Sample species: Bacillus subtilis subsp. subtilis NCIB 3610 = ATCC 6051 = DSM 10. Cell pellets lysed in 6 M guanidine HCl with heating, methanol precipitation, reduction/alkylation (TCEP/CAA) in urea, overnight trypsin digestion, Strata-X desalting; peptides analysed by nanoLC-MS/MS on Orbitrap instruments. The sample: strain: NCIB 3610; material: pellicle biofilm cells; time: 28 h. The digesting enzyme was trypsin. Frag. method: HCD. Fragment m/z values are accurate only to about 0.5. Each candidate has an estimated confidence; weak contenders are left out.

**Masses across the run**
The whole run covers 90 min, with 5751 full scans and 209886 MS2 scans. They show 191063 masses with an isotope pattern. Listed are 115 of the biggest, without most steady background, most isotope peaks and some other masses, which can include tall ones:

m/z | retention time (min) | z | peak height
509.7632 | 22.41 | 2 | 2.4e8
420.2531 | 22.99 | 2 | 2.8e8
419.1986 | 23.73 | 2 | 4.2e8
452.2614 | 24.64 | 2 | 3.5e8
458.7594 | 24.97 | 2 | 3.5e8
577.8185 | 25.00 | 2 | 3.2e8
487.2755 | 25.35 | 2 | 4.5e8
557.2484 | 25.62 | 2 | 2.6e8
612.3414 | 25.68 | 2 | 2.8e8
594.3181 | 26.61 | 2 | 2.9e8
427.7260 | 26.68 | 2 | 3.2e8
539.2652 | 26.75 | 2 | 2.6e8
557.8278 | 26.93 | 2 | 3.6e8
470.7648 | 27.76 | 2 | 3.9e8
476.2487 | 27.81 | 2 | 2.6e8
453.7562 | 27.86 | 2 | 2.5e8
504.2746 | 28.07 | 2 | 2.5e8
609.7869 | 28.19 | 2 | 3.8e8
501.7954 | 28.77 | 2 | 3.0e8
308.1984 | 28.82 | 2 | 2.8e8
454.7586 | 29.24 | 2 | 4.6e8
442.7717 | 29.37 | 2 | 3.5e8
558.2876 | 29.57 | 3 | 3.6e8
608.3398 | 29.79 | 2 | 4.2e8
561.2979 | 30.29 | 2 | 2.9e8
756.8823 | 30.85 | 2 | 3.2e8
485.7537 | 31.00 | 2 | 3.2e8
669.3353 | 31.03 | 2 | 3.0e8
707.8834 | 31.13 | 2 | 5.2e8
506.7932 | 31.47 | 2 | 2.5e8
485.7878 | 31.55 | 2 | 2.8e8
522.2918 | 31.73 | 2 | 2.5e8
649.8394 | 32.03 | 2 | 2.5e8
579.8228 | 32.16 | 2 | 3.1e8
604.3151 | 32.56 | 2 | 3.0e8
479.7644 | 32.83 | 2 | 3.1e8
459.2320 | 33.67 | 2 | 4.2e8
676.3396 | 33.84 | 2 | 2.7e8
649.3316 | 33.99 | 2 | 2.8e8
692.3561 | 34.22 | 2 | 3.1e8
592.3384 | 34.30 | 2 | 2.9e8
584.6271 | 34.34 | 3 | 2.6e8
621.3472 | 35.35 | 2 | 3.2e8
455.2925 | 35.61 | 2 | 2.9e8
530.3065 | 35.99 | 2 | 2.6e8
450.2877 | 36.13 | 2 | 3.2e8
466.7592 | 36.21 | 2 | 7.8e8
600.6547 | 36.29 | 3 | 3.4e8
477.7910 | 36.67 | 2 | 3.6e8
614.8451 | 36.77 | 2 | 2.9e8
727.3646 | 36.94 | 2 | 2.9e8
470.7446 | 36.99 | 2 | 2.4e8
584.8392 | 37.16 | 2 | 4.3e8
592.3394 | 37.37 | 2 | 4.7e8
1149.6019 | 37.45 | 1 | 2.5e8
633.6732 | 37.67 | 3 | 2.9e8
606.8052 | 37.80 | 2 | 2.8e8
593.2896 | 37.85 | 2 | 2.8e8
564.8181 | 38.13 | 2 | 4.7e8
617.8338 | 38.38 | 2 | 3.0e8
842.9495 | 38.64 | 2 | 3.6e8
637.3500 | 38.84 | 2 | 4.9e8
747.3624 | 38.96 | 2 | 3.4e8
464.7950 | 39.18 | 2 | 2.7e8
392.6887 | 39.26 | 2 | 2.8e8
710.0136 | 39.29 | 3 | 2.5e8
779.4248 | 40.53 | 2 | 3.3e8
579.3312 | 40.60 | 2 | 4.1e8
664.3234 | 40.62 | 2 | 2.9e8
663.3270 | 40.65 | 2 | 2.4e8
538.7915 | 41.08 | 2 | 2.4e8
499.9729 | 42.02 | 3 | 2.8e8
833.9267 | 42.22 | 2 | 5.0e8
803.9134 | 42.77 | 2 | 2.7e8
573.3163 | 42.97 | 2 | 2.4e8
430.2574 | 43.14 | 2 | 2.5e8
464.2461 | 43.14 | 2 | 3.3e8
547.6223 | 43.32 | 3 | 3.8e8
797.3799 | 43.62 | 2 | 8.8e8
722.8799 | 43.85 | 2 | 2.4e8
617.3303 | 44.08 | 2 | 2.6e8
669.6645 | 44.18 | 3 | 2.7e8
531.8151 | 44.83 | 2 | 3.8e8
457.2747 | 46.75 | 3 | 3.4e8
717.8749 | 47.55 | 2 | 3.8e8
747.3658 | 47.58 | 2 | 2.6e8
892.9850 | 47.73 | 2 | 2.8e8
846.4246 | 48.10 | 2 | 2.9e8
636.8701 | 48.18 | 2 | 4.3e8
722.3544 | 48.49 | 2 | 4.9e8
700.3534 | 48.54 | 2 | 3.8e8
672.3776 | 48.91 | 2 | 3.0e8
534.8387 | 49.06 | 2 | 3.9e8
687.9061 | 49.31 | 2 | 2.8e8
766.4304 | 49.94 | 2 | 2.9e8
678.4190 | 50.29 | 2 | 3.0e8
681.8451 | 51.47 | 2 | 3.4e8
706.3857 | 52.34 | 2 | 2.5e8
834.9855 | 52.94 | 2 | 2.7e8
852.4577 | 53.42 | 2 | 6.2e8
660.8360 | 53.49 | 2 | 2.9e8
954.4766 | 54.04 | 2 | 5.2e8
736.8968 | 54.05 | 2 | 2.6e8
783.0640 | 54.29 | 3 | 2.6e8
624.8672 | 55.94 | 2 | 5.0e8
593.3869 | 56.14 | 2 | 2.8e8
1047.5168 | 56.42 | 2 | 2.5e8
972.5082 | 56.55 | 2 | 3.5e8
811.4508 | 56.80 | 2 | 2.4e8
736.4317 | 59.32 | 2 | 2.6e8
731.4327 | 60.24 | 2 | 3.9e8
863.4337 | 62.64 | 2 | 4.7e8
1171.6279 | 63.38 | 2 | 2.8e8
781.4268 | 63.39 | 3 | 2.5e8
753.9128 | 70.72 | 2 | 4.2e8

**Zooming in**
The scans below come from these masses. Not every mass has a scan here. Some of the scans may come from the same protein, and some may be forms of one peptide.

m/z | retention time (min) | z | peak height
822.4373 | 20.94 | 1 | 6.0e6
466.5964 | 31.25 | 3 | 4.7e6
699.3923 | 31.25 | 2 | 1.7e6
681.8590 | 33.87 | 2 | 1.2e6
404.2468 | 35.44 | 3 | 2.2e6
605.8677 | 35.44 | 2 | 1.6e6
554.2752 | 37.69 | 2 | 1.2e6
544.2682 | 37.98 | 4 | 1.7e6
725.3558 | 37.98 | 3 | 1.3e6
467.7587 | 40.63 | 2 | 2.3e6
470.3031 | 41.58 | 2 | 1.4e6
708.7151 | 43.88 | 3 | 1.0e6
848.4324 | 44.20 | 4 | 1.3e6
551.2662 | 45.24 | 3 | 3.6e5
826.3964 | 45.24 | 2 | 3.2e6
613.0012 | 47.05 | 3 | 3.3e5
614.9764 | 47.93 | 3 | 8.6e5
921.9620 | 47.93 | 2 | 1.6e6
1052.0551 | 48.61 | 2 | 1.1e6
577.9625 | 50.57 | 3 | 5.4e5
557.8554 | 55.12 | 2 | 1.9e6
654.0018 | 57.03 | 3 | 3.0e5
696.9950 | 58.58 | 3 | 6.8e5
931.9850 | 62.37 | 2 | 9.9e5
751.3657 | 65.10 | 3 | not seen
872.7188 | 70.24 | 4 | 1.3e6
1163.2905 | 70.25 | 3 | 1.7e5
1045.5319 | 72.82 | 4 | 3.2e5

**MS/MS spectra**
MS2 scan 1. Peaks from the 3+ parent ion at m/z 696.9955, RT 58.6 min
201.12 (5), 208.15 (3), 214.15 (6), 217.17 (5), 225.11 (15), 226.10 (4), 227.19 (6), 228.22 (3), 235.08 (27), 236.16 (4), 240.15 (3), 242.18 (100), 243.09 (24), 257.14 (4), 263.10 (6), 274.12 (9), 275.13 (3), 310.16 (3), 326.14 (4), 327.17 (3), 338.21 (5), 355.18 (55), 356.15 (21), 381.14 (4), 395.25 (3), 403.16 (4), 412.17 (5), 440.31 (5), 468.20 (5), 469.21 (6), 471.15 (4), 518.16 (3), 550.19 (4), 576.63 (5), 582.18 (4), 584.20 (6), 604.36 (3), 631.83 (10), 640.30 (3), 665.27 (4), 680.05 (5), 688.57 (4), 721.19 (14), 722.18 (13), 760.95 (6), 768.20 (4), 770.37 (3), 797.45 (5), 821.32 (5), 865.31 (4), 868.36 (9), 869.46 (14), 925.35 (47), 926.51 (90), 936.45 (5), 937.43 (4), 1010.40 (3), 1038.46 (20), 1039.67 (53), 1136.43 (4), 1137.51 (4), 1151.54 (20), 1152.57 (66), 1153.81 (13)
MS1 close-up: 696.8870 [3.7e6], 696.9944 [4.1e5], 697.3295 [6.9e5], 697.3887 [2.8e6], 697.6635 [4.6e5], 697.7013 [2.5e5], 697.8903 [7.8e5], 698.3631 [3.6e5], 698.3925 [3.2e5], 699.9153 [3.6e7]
Shortlist:
#1 DFSEQQFASLAEAFHFSK, probability 90%
Explained peaks: 925.35 is a8+ | 235.08 is a2+ | 263.10 is b2+ | 665.27 is y5+ | 381.14 is y3+ | 518.16 is y4+

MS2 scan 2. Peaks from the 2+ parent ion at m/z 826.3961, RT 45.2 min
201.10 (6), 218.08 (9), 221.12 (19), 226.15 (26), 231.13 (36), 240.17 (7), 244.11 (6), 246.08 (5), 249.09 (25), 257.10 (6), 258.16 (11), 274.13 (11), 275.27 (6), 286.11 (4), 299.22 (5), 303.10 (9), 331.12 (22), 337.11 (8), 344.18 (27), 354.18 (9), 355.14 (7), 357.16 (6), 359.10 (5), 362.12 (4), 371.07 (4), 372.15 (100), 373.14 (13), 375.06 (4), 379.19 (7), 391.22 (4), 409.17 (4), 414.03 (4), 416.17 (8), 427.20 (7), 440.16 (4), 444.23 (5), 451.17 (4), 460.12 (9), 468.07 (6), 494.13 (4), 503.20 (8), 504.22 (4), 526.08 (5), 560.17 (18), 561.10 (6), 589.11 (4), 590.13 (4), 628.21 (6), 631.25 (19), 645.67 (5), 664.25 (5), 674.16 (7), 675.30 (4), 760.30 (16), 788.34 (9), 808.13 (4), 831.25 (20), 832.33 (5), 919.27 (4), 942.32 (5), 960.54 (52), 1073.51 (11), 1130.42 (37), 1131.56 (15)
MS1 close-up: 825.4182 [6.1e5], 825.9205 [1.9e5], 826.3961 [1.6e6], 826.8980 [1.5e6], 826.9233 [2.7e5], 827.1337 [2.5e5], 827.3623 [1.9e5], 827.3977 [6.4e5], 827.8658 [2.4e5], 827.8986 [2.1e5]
Shortlist:
#1 FTLC[+57.0215]GIEAEAGMPQK, probability 99%
Explained peaks: 372.15 is y3+ | 960.54 is y9+ | 1130.42 is y11+ | 231.13 is b2-H2O+ | 344.18 is b3-H2O+ | 249.09 is b2+ | 831.25 is y8+ | 631.25 is y6+ | 221.12 is a2+ | 560.17 is y5+ | 760.30 is y7+ | 1131.56 is y11+ isotope | 373.14 is y3+ isotope | 1073.51 is y10+ | 258.16 is y2-NH3+ | 354.18 is y3-H2O+ | 416.17 is y8++ | 503.20 is y4+ | 257.10 is y2-H2O+ | 664.25 is a6+ | 832.33 is y8+ isotope | 942.32 is y9-H2O+ | 362.12 is b3+ | 494.13 is a4+

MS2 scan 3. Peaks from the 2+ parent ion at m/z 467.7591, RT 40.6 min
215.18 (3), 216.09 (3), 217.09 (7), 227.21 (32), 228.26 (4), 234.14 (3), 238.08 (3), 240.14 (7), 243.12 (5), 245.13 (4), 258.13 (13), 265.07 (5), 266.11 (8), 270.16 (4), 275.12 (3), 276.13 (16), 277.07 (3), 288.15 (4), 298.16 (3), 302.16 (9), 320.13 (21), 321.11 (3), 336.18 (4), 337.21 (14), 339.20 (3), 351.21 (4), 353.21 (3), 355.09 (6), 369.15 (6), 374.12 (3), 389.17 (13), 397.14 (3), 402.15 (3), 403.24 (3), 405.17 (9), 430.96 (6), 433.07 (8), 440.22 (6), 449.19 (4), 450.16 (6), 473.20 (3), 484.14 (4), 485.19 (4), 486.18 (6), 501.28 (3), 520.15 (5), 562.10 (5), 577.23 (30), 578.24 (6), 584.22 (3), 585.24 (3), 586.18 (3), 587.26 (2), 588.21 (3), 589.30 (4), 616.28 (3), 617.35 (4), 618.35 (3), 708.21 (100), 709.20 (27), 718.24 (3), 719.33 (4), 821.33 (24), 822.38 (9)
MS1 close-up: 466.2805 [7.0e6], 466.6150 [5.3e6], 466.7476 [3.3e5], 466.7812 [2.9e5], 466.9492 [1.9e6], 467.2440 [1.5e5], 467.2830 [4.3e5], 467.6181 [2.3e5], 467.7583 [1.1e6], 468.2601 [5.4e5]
Shortlist:
#1 LLMGMIEK, probability 99%
Explained peaks: 708.21 is y6+ | 227.21 is b2+ | 577.23 is y5+ | 709.20 is y6+ isotope | 821.33 is y7+ | 276.13 is y2+ | 389.17 is y3+ | 258.13 is y2-H2O+ | 822.38 is y7+ isotope | 578.24 is y5+ isotope | 520.15 is y4+ | 397.14 is b4-H2O+

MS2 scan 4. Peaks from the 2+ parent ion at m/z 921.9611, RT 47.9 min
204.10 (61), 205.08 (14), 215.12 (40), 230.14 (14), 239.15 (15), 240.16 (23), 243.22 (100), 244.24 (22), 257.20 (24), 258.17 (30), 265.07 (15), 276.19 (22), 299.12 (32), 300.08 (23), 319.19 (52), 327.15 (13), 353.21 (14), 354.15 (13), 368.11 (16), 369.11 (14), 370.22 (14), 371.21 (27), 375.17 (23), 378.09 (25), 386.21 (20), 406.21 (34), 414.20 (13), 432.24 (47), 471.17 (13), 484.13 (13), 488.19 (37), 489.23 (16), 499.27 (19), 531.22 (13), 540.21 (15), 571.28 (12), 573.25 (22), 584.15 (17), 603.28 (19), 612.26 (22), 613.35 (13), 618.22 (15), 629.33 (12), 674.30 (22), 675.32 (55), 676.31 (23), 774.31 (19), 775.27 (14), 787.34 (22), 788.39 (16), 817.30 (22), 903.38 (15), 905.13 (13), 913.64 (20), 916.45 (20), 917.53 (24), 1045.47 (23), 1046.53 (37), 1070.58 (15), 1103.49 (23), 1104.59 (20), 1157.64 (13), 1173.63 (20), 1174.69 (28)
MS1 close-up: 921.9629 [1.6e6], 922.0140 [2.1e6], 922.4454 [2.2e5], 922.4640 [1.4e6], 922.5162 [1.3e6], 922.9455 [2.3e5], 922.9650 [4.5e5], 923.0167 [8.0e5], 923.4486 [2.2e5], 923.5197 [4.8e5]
Shortlist:
#1 LEYYTQEELADIVTR, probability 99%
Explained peaks: 243.22 is b2+ | 215.12 is a2+ | 488.19 is y4+ | 406.21 is b3+ | 258.17 is y2-H2O+ | 378.09 is a3+ | 375.17 is y3+ | 1045.47 is y9+ | 674.30 is y6+ | 276.19 is y2+ | 787.34 is y7+ | 1173.63 is y10+ | 916.45 is y8+ | 603.28 is y5+ | 489.23 is y4+ isotope | 471.17 is y4-NH3+

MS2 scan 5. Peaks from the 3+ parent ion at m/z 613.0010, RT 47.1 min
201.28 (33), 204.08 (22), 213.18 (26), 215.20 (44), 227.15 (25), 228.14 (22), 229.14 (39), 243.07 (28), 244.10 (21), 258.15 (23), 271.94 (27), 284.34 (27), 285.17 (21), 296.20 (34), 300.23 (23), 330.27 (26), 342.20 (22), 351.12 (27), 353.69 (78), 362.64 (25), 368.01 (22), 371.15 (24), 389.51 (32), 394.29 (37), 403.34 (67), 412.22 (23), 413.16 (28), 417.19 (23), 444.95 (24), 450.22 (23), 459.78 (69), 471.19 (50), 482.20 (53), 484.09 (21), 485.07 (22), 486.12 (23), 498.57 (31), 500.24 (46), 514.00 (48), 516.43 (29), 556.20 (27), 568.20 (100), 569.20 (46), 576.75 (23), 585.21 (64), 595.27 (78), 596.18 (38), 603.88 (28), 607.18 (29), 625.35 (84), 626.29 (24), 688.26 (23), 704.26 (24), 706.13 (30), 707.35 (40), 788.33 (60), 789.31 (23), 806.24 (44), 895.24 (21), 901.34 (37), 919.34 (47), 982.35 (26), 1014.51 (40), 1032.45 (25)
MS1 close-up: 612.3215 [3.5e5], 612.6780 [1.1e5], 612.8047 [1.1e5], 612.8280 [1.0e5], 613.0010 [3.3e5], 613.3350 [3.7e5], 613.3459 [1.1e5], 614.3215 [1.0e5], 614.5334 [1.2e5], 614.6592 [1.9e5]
Shortlist:
#1 QETLDHVLLYGPPGLGK, probability 99%
Explained peaks: 568.20 is y6+ | 625.35 is y7+ | 788.33 is y8+ | 471.19 is y5+ | 569.20 is y6+ isotope | 806.24 is b7-NH3+ | 1014.51 is y10+ | 901.34 is y9+ | 706.13 is b6-H2O+ | 516.43 is b9-H2O++ | 362.64 is b6++ | 1032.45 is b9-NH3+ | 626.29 is y7+ isotope | 412.22 is b7++ | 789.31 is y8+ isotope | 258.15 is b2+ | 204.08 is y2+

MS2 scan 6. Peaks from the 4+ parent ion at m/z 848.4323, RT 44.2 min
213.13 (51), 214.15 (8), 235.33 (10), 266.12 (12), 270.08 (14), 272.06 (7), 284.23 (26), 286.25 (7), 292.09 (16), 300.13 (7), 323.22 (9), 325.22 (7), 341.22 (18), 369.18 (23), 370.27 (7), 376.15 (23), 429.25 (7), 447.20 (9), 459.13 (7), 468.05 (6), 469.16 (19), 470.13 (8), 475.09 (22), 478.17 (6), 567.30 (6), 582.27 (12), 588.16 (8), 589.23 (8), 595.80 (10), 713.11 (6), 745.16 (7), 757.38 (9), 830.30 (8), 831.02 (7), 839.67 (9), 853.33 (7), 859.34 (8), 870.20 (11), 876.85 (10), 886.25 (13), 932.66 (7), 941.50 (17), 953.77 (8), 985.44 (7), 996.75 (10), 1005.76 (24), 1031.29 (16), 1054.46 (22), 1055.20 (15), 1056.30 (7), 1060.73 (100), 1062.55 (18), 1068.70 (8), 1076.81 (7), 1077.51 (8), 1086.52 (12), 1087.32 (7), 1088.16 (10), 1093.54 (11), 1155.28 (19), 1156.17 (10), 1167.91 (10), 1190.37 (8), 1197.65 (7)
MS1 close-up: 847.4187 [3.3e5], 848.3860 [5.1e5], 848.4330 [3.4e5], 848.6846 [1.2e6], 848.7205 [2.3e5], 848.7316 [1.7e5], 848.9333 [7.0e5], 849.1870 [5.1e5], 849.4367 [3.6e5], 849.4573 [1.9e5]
Shortlist:
#1 LVSSEADNHESVIEQSLRPQNLAQYIGQHK, probability 99%
Explained peaks: 213.13 is b2+ | 284.23 is y2+ | 1005.76 is y17++ | 369.18 is b4-H2O+ | 1054.46 is a10+ or y28-H2O+++ | 469.16 is y4+ | 1155.28 is y20++ | 1062.55 is y18++ | 941.50 is y16++ | 1031.29 is y27+++ | 266.12 is y2-H2O+ | 582.27 is y5+ | 1093.54 is y29+++ | 235.33 is y4++ | 876.85 is y15++ | 1167.91 is b21++ | 470.13 is y4+ isotope | 300.13 is b3+ | 370.27 is b4-H2O+ isotope | 272.06 is a3+

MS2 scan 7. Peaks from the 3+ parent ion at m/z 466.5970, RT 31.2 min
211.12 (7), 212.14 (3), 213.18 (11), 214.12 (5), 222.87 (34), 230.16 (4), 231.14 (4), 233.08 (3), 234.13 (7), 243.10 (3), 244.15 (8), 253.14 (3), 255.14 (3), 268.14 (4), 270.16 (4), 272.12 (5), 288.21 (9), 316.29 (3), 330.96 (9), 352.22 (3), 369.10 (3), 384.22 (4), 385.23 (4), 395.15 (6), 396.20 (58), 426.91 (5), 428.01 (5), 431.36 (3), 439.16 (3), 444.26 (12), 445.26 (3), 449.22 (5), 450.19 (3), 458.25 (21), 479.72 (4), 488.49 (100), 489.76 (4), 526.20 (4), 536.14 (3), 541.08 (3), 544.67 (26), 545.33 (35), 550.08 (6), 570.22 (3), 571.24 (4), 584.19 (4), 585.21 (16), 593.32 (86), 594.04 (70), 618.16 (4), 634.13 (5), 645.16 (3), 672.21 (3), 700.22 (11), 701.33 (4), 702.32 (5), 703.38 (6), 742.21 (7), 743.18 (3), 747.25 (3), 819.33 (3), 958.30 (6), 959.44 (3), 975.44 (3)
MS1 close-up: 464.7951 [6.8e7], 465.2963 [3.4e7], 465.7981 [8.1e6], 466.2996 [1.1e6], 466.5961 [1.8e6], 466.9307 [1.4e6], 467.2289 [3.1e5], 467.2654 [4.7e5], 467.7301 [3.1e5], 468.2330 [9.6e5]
Shortlist:
#1 VIPIGEETDLRR, probability 98%
Explained peaks: 488.49 is y8++ | 593.32 is y10++ | 396.20 is y10+++ | 222.87 is y3++ | 544.67 is y9++ | 444.26 is y3+ | 213.18 is b2+ | 330.96 is y5++ or y2+ | 445.26 is y3+ isotope | 975.44 is y8+

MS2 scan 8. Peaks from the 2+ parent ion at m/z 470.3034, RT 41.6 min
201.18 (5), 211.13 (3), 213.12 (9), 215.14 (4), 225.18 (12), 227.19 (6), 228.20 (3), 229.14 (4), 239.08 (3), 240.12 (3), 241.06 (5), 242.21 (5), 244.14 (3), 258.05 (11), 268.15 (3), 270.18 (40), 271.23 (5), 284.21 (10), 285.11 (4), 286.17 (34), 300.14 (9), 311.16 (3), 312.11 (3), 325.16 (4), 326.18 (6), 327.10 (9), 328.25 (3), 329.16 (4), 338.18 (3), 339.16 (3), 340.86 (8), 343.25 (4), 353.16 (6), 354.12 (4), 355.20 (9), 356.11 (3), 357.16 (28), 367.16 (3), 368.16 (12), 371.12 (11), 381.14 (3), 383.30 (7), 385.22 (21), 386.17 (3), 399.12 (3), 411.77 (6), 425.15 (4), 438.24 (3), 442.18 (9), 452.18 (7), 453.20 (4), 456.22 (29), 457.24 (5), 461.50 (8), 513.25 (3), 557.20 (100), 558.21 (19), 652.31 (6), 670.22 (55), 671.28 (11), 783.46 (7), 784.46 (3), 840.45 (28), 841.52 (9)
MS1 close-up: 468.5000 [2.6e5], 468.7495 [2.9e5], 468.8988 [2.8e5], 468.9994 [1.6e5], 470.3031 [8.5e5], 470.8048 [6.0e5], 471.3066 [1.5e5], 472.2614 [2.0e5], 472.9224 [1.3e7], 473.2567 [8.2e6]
Shortlist:
#1 VGLLTAPLR, probability 99%
Explained peaks: 557.20 is y5+ | 670.22 is y6+ | 270.18 is b3+ | 456.22 is y4+ | 840.45 is y8+ | 385.22 is y3+ | 558.21 is y5+ isotope | 368.16 is y3-NH3+ | 671.28 is y6+ isotope | 355.20 is a4+ | 841.52 is y8+ isotope | 461.50 is p-H2O++ | 383.30 is b4+ | 783.46 is y7+ | 242.21 is a3+ | 457.24 is y4+ isotope | 386.17 is y3+ isotope | 784.46 is y7+ isotope | 367.16 is y3-H2O+

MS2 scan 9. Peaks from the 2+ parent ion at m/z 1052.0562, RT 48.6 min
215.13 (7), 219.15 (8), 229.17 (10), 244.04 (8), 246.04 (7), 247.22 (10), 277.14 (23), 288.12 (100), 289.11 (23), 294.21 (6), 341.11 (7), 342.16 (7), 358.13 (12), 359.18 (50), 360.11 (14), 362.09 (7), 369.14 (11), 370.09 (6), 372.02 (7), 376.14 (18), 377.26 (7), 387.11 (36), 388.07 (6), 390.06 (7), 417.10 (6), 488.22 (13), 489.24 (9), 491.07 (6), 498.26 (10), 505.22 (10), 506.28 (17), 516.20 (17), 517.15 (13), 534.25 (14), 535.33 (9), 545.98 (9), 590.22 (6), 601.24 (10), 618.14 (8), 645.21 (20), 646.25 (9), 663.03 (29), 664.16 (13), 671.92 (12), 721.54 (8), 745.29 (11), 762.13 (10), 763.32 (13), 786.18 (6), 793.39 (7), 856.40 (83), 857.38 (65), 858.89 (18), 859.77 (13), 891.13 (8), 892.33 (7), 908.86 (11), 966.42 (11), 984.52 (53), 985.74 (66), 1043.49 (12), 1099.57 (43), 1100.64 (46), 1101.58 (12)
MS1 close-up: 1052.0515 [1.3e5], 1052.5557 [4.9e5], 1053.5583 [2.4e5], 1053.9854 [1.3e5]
Shortlist:
#1 TADVFEVEIDKPSALEIAR, probability 99%
Explained peaks: 288.12 is b3+ | 856.40 is y8+ | 984.52 is y9+ | 359.18 is y3+ | 1099.57 is y10+ | 387.11 is b4+ | 645.21 is b6-H2O+ | 858.89 is y15++ | 506.28 is a5+ | 516.20 is b5-H2O+ | 534.25 is b5+ | 360.11 is y3+ isotope | 488.22 is y4+ | 369.14 is b4-H2O+ | 966.42 is y17++ or y9-H2O+ | 601.24 is y5+ | 229.17 is y2-NH3+ | 646.25 is b6-H2O+ isotope | 246.04 is y2+ | 341.11 is y3-H2O+ | 388.07 is b4+ isotope

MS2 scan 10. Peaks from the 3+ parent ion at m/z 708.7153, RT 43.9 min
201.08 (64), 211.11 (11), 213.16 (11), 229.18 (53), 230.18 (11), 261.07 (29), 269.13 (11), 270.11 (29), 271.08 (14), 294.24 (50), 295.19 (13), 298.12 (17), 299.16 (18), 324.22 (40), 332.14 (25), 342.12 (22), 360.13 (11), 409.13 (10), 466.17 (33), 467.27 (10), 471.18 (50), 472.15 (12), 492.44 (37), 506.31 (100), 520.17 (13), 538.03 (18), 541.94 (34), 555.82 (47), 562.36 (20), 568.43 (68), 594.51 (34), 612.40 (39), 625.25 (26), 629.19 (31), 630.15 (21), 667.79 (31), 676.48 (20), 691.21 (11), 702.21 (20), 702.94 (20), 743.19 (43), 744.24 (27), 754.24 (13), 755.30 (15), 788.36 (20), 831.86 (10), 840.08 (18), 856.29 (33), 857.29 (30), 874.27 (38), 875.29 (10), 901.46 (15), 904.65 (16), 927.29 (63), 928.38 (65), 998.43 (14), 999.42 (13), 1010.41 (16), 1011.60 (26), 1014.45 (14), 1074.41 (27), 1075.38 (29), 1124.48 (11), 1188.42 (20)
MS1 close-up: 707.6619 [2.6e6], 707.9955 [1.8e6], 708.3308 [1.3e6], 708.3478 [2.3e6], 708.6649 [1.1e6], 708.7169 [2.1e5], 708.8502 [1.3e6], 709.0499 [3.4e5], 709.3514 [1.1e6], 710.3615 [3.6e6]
Against scan 5, this peptide measures about 287.14 Da heavier. The peaks in common include scan 5's y5+, y6+, y7+, y8+, y9+ and y10+. Shifted by that mass, divided by the ion's charge: that scan's b6++ to 506.31 (b8++ here), b7++ to 555.82 (b9++ here).
Shortlist:
#1 MRQETLDHVLLYGPPGLGK, probability 99%
Explained peaks: 506.31 is b8++ | 568.43 is y6+ | 471.18 is y5+ | 555.82 is b9++ | 612.40 is b10++ | 874.27 is b7+ | 856.29 is b7-H2O+ | 629.19 is b5-NH3+ | 270.11 is b2-H2O+ | 625.25 is y7+ | 702.94 is p-H2O+++ | 788.36 is y8+ | 299.16 is y3-H2O+ | 904.65 is b16++ | 901.46 is y9+ | 1014.45 is y10+ | 472.15 is y5+ isotope | 875.29 is b7+ isotope

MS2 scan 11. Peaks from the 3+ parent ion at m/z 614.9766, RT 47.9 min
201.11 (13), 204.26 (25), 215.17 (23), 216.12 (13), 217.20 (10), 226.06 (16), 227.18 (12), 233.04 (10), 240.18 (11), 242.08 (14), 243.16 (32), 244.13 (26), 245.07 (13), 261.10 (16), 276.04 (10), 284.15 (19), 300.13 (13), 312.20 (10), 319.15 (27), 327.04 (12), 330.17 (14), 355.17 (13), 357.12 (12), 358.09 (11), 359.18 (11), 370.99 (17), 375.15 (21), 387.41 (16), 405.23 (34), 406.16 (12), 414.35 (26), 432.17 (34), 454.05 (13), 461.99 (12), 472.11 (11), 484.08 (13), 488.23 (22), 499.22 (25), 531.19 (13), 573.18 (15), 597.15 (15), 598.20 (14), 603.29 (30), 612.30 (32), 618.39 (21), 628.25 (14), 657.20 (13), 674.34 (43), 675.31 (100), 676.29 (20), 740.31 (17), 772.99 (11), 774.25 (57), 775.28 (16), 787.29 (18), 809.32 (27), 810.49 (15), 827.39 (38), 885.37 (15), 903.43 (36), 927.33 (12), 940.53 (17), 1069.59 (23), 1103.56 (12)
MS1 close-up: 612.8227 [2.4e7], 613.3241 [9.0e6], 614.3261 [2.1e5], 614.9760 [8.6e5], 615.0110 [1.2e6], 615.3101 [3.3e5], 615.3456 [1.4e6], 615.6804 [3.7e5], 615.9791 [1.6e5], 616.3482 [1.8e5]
Same neutral mass as scan 4, at another charge and at about the same time. Recurring here: scan 4's b2+, y2+, y3+, y4+, y5+ and y6+.
Shortlist:
#1 LEYYTQEELADIVTR, probability 99%
Explained peaks: 674.34 is y6+ | 243.16 is b2+ | 603.29 is y5+ | 215.17 is a2+ | 488.23 is y4+ | 375.15 is y3+ | 357.12 is y3-H2O+ | 927.33 is b7+ | 276.04 is y2+

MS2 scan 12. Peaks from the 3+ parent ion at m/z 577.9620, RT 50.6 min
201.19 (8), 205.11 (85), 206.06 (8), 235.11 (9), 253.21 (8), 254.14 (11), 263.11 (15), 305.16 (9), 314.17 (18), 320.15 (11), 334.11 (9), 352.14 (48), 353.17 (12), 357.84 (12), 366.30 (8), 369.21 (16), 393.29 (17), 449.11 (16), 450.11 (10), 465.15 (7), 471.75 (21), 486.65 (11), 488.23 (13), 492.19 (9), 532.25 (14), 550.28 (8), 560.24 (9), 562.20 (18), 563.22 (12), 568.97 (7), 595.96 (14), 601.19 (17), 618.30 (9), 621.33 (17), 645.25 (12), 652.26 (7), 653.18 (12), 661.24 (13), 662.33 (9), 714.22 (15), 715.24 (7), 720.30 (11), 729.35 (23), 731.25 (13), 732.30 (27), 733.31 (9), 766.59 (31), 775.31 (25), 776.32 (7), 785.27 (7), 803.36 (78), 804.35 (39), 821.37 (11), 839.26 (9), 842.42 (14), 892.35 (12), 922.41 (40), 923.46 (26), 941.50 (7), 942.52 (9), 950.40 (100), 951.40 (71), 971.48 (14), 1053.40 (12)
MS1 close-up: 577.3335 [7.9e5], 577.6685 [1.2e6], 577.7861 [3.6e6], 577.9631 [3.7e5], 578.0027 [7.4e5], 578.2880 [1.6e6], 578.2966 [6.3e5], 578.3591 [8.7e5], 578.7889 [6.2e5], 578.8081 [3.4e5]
Shortlist:
#1 SILDIHDVSVWYER, probability 90%
Explained peaks: 766.59 is y12++ | 314.17 is b3+ | 595.96 is y9++ | 1053.40 is y8+ | 653.18 is y4+ | 821.37 is y6-H2O+ | 839.26 is y6+ | 201.19 is b2+ | 652.26 is y10++

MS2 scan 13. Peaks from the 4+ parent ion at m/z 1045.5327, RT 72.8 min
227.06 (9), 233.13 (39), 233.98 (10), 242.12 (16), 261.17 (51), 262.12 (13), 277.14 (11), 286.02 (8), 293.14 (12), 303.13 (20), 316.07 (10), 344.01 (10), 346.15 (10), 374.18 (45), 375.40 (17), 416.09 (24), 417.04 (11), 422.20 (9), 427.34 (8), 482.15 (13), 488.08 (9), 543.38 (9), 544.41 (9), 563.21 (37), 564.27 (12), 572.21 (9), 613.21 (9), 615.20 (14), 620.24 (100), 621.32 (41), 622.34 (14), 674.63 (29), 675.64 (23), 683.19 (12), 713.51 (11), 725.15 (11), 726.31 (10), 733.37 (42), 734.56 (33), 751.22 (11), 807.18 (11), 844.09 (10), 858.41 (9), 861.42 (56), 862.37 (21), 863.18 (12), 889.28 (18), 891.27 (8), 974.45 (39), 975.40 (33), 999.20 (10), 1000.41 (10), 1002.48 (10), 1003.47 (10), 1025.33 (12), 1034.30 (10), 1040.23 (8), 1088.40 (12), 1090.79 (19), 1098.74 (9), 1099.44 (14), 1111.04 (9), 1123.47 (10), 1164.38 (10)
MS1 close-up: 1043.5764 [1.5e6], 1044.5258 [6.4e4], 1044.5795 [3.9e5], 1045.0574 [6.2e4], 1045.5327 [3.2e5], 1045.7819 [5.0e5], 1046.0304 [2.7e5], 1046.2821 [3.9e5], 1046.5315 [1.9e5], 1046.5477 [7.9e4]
Shortlist:
#1 FNGGPVGLDTISATIGEESHTIEDVYEPYLLQIGFIQR, probability 90%
Explained peaks: 620.24 is y5+ | 861.42 is y7+ | 733.37 is y6+ | 621.32 is y5+ isotope | 974.45 is y8+ | 563.21 is y4+ | 416.09 is y3+ | 862.37 is y7+ isotope | 303.13 is y2+ | 1099.44 is b22++ or y18++ | 564.27 is y4+ isotope | 544.41 is y9++ | 572.21 is b6+

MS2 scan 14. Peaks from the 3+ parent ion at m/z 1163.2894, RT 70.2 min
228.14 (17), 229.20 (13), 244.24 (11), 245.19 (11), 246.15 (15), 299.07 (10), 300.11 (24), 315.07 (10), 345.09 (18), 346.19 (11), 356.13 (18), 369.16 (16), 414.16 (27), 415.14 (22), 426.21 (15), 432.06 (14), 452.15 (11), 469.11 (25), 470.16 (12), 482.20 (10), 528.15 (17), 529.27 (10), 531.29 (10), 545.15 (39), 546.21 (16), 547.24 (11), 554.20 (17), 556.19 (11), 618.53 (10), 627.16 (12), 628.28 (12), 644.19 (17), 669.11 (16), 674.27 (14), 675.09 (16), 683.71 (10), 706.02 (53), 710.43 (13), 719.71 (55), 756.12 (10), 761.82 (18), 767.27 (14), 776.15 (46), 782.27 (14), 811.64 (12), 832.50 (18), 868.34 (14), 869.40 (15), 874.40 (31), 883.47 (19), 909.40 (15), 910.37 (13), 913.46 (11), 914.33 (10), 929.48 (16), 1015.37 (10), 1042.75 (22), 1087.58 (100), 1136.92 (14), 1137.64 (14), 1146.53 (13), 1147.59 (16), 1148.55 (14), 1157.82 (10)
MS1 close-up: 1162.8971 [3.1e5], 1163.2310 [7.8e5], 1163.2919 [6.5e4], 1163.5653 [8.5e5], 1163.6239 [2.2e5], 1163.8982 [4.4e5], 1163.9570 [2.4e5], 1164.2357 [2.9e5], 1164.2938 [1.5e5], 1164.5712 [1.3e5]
Shortlist:
#1 TTSGPAIERPGDLAAILTALEPGDVLFIDEIHR, probability 90%
Explained peaks: 719.71 is b15++ | 706.02 is y12++ | 776.15 is b16++ | 874.40 is b18-H2O++ or b18-NH3++ | 832.50 is b17++ | 554.20 is y4+ | 669.11 is y5+ | 929.48 is y7+ | 426.21 is b5-H2O+ | 782.27 is y6+ | 913.46 is b9+

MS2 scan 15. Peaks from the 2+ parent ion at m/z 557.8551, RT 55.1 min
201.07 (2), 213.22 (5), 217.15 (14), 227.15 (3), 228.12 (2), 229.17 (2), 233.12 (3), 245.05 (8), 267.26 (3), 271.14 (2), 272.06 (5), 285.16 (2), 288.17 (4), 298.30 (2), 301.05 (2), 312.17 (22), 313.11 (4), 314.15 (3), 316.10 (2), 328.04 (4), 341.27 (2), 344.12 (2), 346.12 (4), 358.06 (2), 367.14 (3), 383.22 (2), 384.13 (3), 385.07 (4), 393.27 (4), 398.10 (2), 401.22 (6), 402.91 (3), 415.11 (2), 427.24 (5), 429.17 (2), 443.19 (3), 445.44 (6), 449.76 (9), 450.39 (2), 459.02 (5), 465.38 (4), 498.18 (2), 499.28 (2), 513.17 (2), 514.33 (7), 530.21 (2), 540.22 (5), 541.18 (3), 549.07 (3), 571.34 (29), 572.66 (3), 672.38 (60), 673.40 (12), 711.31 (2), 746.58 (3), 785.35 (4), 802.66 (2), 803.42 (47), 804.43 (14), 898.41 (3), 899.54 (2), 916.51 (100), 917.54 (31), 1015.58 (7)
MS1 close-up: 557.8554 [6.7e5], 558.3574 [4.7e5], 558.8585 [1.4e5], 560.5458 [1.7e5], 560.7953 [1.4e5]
Shortlist:
#1 VVLMTGLLLR, probability 99%
Explained peaks: 916.51 is y8+ | 672.38 is y6+ | 803.42 is y7+ | 917.54 is y8+ isotope | 571.34 is y5+ | 312.17 is b3+ | 804.43 is y7+ isotope | 673.40 is y6+ isotope | 449.76 is y8-H2O++ | 514.33 is y4+ | 1015.58 is y9+ | 401.22 is y3+ | 785.35 is y7-H2O+ | 288.17 is y2+ | 443.19 is b4+ | 898.41 is y8-H2O+ | 271.14 is y2-NH3+ | 383.22 is y3-H2O+

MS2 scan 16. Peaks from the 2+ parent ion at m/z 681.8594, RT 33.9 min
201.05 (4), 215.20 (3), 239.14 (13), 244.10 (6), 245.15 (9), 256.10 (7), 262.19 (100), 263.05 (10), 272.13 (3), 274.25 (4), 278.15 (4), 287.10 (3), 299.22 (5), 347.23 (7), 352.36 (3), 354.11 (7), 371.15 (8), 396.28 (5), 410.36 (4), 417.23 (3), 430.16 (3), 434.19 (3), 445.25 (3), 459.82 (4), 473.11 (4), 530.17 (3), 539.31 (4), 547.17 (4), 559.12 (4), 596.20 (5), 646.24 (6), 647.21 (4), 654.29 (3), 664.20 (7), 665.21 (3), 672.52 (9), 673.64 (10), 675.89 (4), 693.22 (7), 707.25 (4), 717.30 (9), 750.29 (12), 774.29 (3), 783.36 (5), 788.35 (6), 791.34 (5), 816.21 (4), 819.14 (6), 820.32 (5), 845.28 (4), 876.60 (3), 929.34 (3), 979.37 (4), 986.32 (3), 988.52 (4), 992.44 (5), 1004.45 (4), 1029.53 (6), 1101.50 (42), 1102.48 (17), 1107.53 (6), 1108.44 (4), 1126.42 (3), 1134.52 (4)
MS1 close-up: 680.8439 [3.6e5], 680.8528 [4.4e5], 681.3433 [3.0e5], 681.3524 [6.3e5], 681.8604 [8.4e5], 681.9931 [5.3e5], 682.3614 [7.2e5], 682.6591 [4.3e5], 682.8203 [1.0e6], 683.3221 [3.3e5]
Shortlist:
#1 VRDFAQVLGDSR, probability 99%
Explained peaks: 262.19 is y2+ | 1101.50 is b10+ | 1102.48 is b10+ isotope | 239.14 is b2-NH3+ | 673.64 is p-NH3++ | 672.52 is p-H2O++ | 245.15 is y2-NH3+ | 717.30 is b6+ | 371.15 is b3+ | 256.10 is b2+ | 354.11 is b3-NH3+ | 788.35 is a7+ | 646.24 is y6+ | 1107.53 is y10+ | 244.10 is y2-H2O+ | 992.44 is y9+ | 547.17 is y5+ | 1108.44 is y10+ isotope | 530.17 is y5-NH3+ | 774.29 is y7+ | 434.19 is y4+

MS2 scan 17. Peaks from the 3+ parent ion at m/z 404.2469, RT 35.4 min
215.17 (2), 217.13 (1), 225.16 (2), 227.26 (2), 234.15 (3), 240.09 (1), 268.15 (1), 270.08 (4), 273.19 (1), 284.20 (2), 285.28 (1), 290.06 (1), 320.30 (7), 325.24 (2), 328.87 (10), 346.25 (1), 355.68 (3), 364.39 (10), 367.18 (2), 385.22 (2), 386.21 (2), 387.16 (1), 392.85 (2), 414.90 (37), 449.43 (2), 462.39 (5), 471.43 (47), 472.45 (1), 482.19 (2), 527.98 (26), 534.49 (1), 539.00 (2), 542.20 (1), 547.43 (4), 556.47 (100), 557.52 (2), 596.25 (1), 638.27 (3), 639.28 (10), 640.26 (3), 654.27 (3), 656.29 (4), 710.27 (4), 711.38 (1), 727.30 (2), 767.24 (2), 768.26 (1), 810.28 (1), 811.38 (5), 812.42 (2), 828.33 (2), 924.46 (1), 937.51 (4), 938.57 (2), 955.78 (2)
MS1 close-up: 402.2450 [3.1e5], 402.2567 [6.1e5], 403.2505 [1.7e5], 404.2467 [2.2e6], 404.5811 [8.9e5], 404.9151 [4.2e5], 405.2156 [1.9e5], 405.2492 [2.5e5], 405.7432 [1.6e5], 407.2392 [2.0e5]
Relative to scan 8, this peptide measures about 271.13 Da heavier. The peaks in common include scan 8's b3+. Shifted by that mass: that scan's y3+ to 656.29 (y5+ here), y5+ to 828.33 (y7+ here).
Shortlist:
#1 VGLLTAPLRDR, probability 99%
Explained peaks: 556.47 is y10++ | 471.43 is y8++ | 414.90 is y7++ | 527.98 is y9++ | 328.87 is y5++ | 364.39 is y6++ | 639.28 is y5-NH3+ | 811.38 is y7-NH3+ | 462.39 is y8-H2O++ | 547.43 is y10-H2O++ | 270.08 is b3+ | 710.27 is y6-NH3+ | 656.29 is y5+ | 640.26 is y5-NH3+ isotope | 638.27 is y5-H2O+ | 828.33 is y7+ | 812.42 is y7-NH3+ isotope | 711.38 is y6-NH3+ isotope

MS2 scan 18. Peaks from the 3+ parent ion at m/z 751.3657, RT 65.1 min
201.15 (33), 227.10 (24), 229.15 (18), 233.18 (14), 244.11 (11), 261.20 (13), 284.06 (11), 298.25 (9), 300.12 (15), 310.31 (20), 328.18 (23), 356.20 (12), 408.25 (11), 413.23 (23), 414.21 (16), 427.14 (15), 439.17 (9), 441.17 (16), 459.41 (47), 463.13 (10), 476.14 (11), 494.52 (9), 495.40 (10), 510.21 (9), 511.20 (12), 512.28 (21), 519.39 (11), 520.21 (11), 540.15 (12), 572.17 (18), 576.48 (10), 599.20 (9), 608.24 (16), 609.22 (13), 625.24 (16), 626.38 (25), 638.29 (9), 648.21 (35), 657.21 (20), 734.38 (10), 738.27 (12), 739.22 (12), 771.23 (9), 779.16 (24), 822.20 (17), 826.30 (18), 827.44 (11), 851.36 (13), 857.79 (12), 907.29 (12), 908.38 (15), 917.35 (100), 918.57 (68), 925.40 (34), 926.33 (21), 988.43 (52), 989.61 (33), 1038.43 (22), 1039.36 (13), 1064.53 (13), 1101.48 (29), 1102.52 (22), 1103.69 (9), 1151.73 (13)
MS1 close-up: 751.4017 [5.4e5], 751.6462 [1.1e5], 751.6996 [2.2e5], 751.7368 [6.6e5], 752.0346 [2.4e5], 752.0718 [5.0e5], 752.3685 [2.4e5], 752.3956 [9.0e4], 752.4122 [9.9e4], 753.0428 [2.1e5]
Shortlist: unknown

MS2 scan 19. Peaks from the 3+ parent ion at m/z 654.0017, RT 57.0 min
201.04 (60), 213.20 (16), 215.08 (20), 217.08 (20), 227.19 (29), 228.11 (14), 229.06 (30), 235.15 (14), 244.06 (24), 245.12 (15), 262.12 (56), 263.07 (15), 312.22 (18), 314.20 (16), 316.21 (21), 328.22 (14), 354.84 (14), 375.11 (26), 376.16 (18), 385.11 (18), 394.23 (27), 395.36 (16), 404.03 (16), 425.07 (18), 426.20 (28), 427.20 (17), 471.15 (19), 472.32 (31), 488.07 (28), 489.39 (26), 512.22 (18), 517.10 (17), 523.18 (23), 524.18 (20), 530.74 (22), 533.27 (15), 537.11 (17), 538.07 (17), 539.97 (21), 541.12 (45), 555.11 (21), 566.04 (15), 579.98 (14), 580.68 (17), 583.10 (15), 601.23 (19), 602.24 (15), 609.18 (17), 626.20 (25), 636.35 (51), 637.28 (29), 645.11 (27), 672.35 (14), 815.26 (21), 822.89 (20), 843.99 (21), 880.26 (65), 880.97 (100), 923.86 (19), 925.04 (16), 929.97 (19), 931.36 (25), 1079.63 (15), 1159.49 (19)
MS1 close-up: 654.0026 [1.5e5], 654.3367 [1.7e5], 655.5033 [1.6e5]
Shortlist:
#1 TVDMDRYPFYALLIDK, probability 99%
Explained peaks: 880.26 is y14++ | 201.04 is b2+ | 262.12 is y2+ | 488.07 is y4+ | 375.11 is y3+ | 244.06 is y2-H2O+ | 316.21 is b3+ | 822.89 is y13++ | 601.23 is y5+ | 929.97 is y15++ | 471.15 is y4-NH3+ | 1079.63 is y9+ | 672.35 is y6+

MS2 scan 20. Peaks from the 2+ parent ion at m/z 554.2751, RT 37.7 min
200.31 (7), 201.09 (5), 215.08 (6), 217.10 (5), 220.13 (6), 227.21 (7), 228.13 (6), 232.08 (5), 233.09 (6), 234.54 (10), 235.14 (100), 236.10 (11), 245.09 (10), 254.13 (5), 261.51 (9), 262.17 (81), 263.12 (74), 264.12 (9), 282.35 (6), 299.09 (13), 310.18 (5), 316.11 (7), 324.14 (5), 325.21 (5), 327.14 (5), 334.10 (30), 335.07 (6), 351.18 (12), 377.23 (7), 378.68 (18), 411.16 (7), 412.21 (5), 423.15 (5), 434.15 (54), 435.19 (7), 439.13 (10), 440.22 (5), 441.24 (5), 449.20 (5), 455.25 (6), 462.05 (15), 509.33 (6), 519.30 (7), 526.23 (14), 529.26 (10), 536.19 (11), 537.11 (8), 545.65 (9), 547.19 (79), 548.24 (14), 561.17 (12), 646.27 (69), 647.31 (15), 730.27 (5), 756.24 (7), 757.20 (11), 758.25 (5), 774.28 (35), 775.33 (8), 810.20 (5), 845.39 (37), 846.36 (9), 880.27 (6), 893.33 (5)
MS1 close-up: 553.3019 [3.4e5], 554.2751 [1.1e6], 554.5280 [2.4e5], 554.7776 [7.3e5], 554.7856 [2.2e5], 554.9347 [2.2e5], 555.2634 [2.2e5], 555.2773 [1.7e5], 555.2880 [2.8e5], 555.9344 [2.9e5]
Compared with scan 16, the neutral mass is about 255.17 Da lighter. Shared peaks include that scan's y2+, y4+, y5+, y6+ and y7+. Moved by the same mass: that scan's b6+ to 462.05 (b4+ here), b10+ to 846.36 (b8+ here).
Shortlist:
#1 DFAQVLGDSR, probability 99%
Explained peaks: 235.14 is a2+ | 262.17 is y2+ | 547.19 is y5+ | 646.27 is y6+ | 434.15 is y4+ | 845.39 is y8+ | 774.28 is y7+ | 334.10 is b3+ | 378.68 is y7-H2O++ | 462.05 is b4+ | 647.31 is y6+ isotope | 548.24 is y5+ isotope | 561.17 is b5+ | 529.26 is y5-H2O+ | 245.09 is y2-NH3+ or b2-H2O+ | 846.36 is b8+ | 775.33 is y7+ isotope | 316.11 is b3-H2O+ | 435.19 is y4+ isotope | 377.23 is y3+ | 423.15 is y8++

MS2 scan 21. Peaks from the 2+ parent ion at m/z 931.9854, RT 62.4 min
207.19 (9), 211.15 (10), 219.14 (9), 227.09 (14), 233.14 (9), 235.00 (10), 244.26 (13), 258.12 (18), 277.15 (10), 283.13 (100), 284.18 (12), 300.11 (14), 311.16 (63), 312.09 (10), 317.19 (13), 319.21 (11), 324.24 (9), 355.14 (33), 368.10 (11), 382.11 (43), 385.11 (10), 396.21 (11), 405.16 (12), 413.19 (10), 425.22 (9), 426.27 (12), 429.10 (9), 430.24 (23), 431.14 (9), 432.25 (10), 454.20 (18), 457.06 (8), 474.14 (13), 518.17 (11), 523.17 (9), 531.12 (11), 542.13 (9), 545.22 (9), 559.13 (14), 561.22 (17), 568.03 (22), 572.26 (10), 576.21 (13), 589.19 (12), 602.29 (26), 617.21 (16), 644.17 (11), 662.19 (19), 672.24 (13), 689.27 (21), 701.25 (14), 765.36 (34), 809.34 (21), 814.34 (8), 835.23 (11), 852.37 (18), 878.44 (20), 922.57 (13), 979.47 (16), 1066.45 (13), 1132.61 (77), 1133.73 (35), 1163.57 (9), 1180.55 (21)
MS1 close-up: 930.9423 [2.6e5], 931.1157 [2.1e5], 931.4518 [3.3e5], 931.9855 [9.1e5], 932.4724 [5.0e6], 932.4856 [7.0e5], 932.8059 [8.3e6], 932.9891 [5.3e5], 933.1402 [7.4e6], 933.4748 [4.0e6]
Shortlist:
#1 YFAADYPLLFTEITAK, probability 99%
Explained peaks: 283.13 is a2+ | 1132.61 is y10+ | 311.16 is b2+ | 382.11 is b3+ | 1133.73 is y10+ isotope | 568.03 is b5+ | 809.34 is y7+ | 662.19 is y6+ | 561.22 is y5+ | 319.21 is y3+ | 518.17 is y9++ | 432.25 is y4+ | 425.22 is a4+

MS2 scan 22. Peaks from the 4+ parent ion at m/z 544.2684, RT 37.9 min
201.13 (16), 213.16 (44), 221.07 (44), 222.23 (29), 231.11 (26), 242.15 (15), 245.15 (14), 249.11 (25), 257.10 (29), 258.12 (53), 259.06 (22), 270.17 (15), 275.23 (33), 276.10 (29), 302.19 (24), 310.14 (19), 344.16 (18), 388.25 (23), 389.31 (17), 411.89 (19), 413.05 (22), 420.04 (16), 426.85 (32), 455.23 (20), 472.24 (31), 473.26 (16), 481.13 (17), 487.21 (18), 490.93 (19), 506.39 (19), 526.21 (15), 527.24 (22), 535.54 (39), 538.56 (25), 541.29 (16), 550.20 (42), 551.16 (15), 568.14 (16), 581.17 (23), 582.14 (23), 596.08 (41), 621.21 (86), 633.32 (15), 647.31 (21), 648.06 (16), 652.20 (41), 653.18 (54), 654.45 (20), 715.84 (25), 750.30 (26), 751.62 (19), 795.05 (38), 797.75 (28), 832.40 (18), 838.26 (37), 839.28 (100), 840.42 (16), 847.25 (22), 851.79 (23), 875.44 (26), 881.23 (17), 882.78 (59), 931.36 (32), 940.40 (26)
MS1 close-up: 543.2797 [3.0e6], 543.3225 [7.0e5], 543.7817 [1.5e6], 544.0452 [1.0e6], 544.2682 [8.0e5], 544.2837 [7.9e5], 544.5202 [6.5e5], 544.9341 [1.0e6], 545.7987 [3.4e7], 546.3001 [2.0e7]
Shortlist:
#1 IVTPAVYHHFQMEAPRYD, probability 99%
Explained peaks: 621.21 is y5+ | 882.78 is y14++ | 213.16 is b2+ | 550.20 is y4+ | 931.36 is y15++ | 750.30 is y6+ | 715.84 is y11++ | 581.17 is b6+ | 647.31 is y10++ or b11++ | 881.23 is y7+ | 551.16 is y4+ isotope

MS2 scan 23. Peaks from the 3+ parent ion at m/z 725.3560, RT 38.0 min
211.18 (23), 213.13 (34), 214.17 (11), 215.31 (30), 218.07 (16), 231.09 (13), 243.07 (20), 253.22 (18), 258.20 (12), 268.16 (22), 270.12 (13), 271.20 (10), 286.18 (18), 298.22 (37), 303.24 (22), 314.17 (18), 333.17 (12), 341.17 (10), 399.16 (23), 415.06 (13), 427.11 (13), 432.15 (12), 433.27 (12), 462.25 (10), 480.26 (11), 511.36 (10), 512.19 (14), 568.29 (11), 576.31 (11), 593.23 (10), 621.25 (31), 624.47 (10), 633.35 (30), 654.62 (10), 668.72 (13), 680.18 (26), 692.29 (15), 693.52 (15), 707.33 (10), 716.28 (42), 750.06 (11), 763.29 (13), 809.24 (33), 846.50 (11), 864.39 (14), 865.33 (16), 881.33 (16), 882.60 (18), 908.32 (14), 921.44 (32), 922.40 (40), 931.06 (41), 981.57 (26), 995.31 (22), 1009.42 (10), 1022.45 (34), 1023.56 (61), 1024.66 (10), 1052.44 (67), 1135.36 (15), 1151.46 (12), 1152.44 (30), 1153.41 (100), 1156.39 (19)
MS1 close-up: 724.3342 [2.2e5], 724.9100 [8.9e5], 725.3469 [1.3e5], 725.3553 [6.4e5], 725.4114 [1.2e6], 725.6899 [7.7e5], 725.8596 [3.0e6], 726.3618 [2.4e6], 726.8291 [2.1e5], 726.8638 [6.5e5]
Same neutral mass as scan 22, in a different charge state and at about the same time. Recurring here: scan 22's b2+, y5+, y7+, y11++, y14++ and y15++.
Shortlist:
#1 IVTPAVYHHFQMEAPRYD, probability 99%
Explained peaks: 716.28 is y11++ | 931.06 is y15++ | 213.13 is b2+ | 621.25 is y5+ | 981.57 is y16++ | 1156.39 is y9+ | 314.17 is b3+ | 882.60 is y14++ | 286.18 is a3+ | 881.33 is y7+ | 1009.42 is y8+

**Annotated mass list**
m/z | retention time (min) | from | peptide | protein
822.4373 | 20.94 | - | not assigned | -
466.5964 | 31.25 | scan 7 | VIPIGEETDLRR | albC
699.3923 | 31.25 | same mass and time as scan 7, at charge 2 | VIPIGEETDLRR | albC
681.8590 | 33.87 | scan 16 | VRDFAQVLGDSR | ruvB
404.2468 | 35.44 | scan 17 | VGLLTAPLRDR | ruvB
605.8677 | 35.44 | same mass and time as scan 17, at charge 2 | VGLLTAPLRDR | ruvB
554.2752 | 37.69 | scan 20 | DFAQVLGDSR | ruvB
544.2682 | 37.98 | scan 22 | IVTPAVYHHFQMEAPRYD | ruvB
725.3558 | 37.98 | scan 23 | IVTPAVYHHFQMEAPRYD | ruvB
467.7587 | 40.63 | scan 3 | LLMGMIEK | ruvB
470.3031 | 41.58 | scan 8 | VGLLTAPLR | ruvB
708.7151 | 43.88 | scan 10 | MRQETLDHVLLYGPPGLGK | ruvB
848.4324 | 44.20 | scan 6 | LVSSEADNHESVIEQSLRPQNLAQYIGQHK | ruvB
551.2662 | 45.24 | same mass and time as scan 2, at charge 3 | FTLC[+57.0215]GIEAEAGMPQK | albC
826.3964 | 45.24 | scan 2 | FTLC[+57.0215]GIEAEAGMPQK | albC
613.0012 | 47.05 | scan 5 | QETLDHVLLYGPPGLGK | ruvB
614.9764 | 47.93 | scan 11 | LEYYTQEELADIVTR | ruvB
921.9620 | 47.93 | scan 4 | LEYYTQEELADIVTR | ruvB
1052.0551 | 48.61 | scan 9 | TADVFEVEIDKPSALEIAR | ruvB
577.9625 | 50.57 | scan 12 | SILDIHDVSVWYER | albC
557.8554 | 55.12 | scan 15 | VVLMTGLLLR | albC
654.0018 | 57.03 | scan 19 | TVDMDRYPFYALLIDK | yhaI
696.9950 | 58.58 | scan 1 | DFSEQQFASLAEAFHFSK | albC
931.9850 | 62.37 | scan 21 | YFAADYPLLFTEITAK | albC
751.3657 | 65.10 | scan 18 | not assigned | -
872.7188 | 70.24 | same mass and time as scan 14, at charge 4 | TTSGPAIERPGDLAAILTALEPGDVLFIDEIHR | ruvB
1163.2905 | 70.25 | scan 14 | TTSGPAIERPGDLAAILTALEPGDVLFIDEIHR | ruvB
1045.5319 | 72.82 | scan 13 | FNGGPVGLDTISATIGEESHTIEDVYEPYLLQIGFIQR | ruvB

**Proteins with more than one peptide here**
- Scans 1, 2, 7, 12, 15 and 21: 6 peptides of Putative ABC transporter ATP-binding protein AlbC (albC, P71009). These scans cover residues 2-15, 61-75, 85-100, 113-130, 147-156 and 219-230 of its 239 residues.
- Scans 3, 4, 5, 6, 8, 9, 10, 11, 13, 14, 16, 17, 20, 22 and 23: 13 peptides of Holliday junction branch migration complex subunit RuvB (ruvB, O32055). These scans cover residues 5-34, 48-66, 83-115, 162-172, 179-212, 228-239, 266-311 and 317-334 of its 334 residues.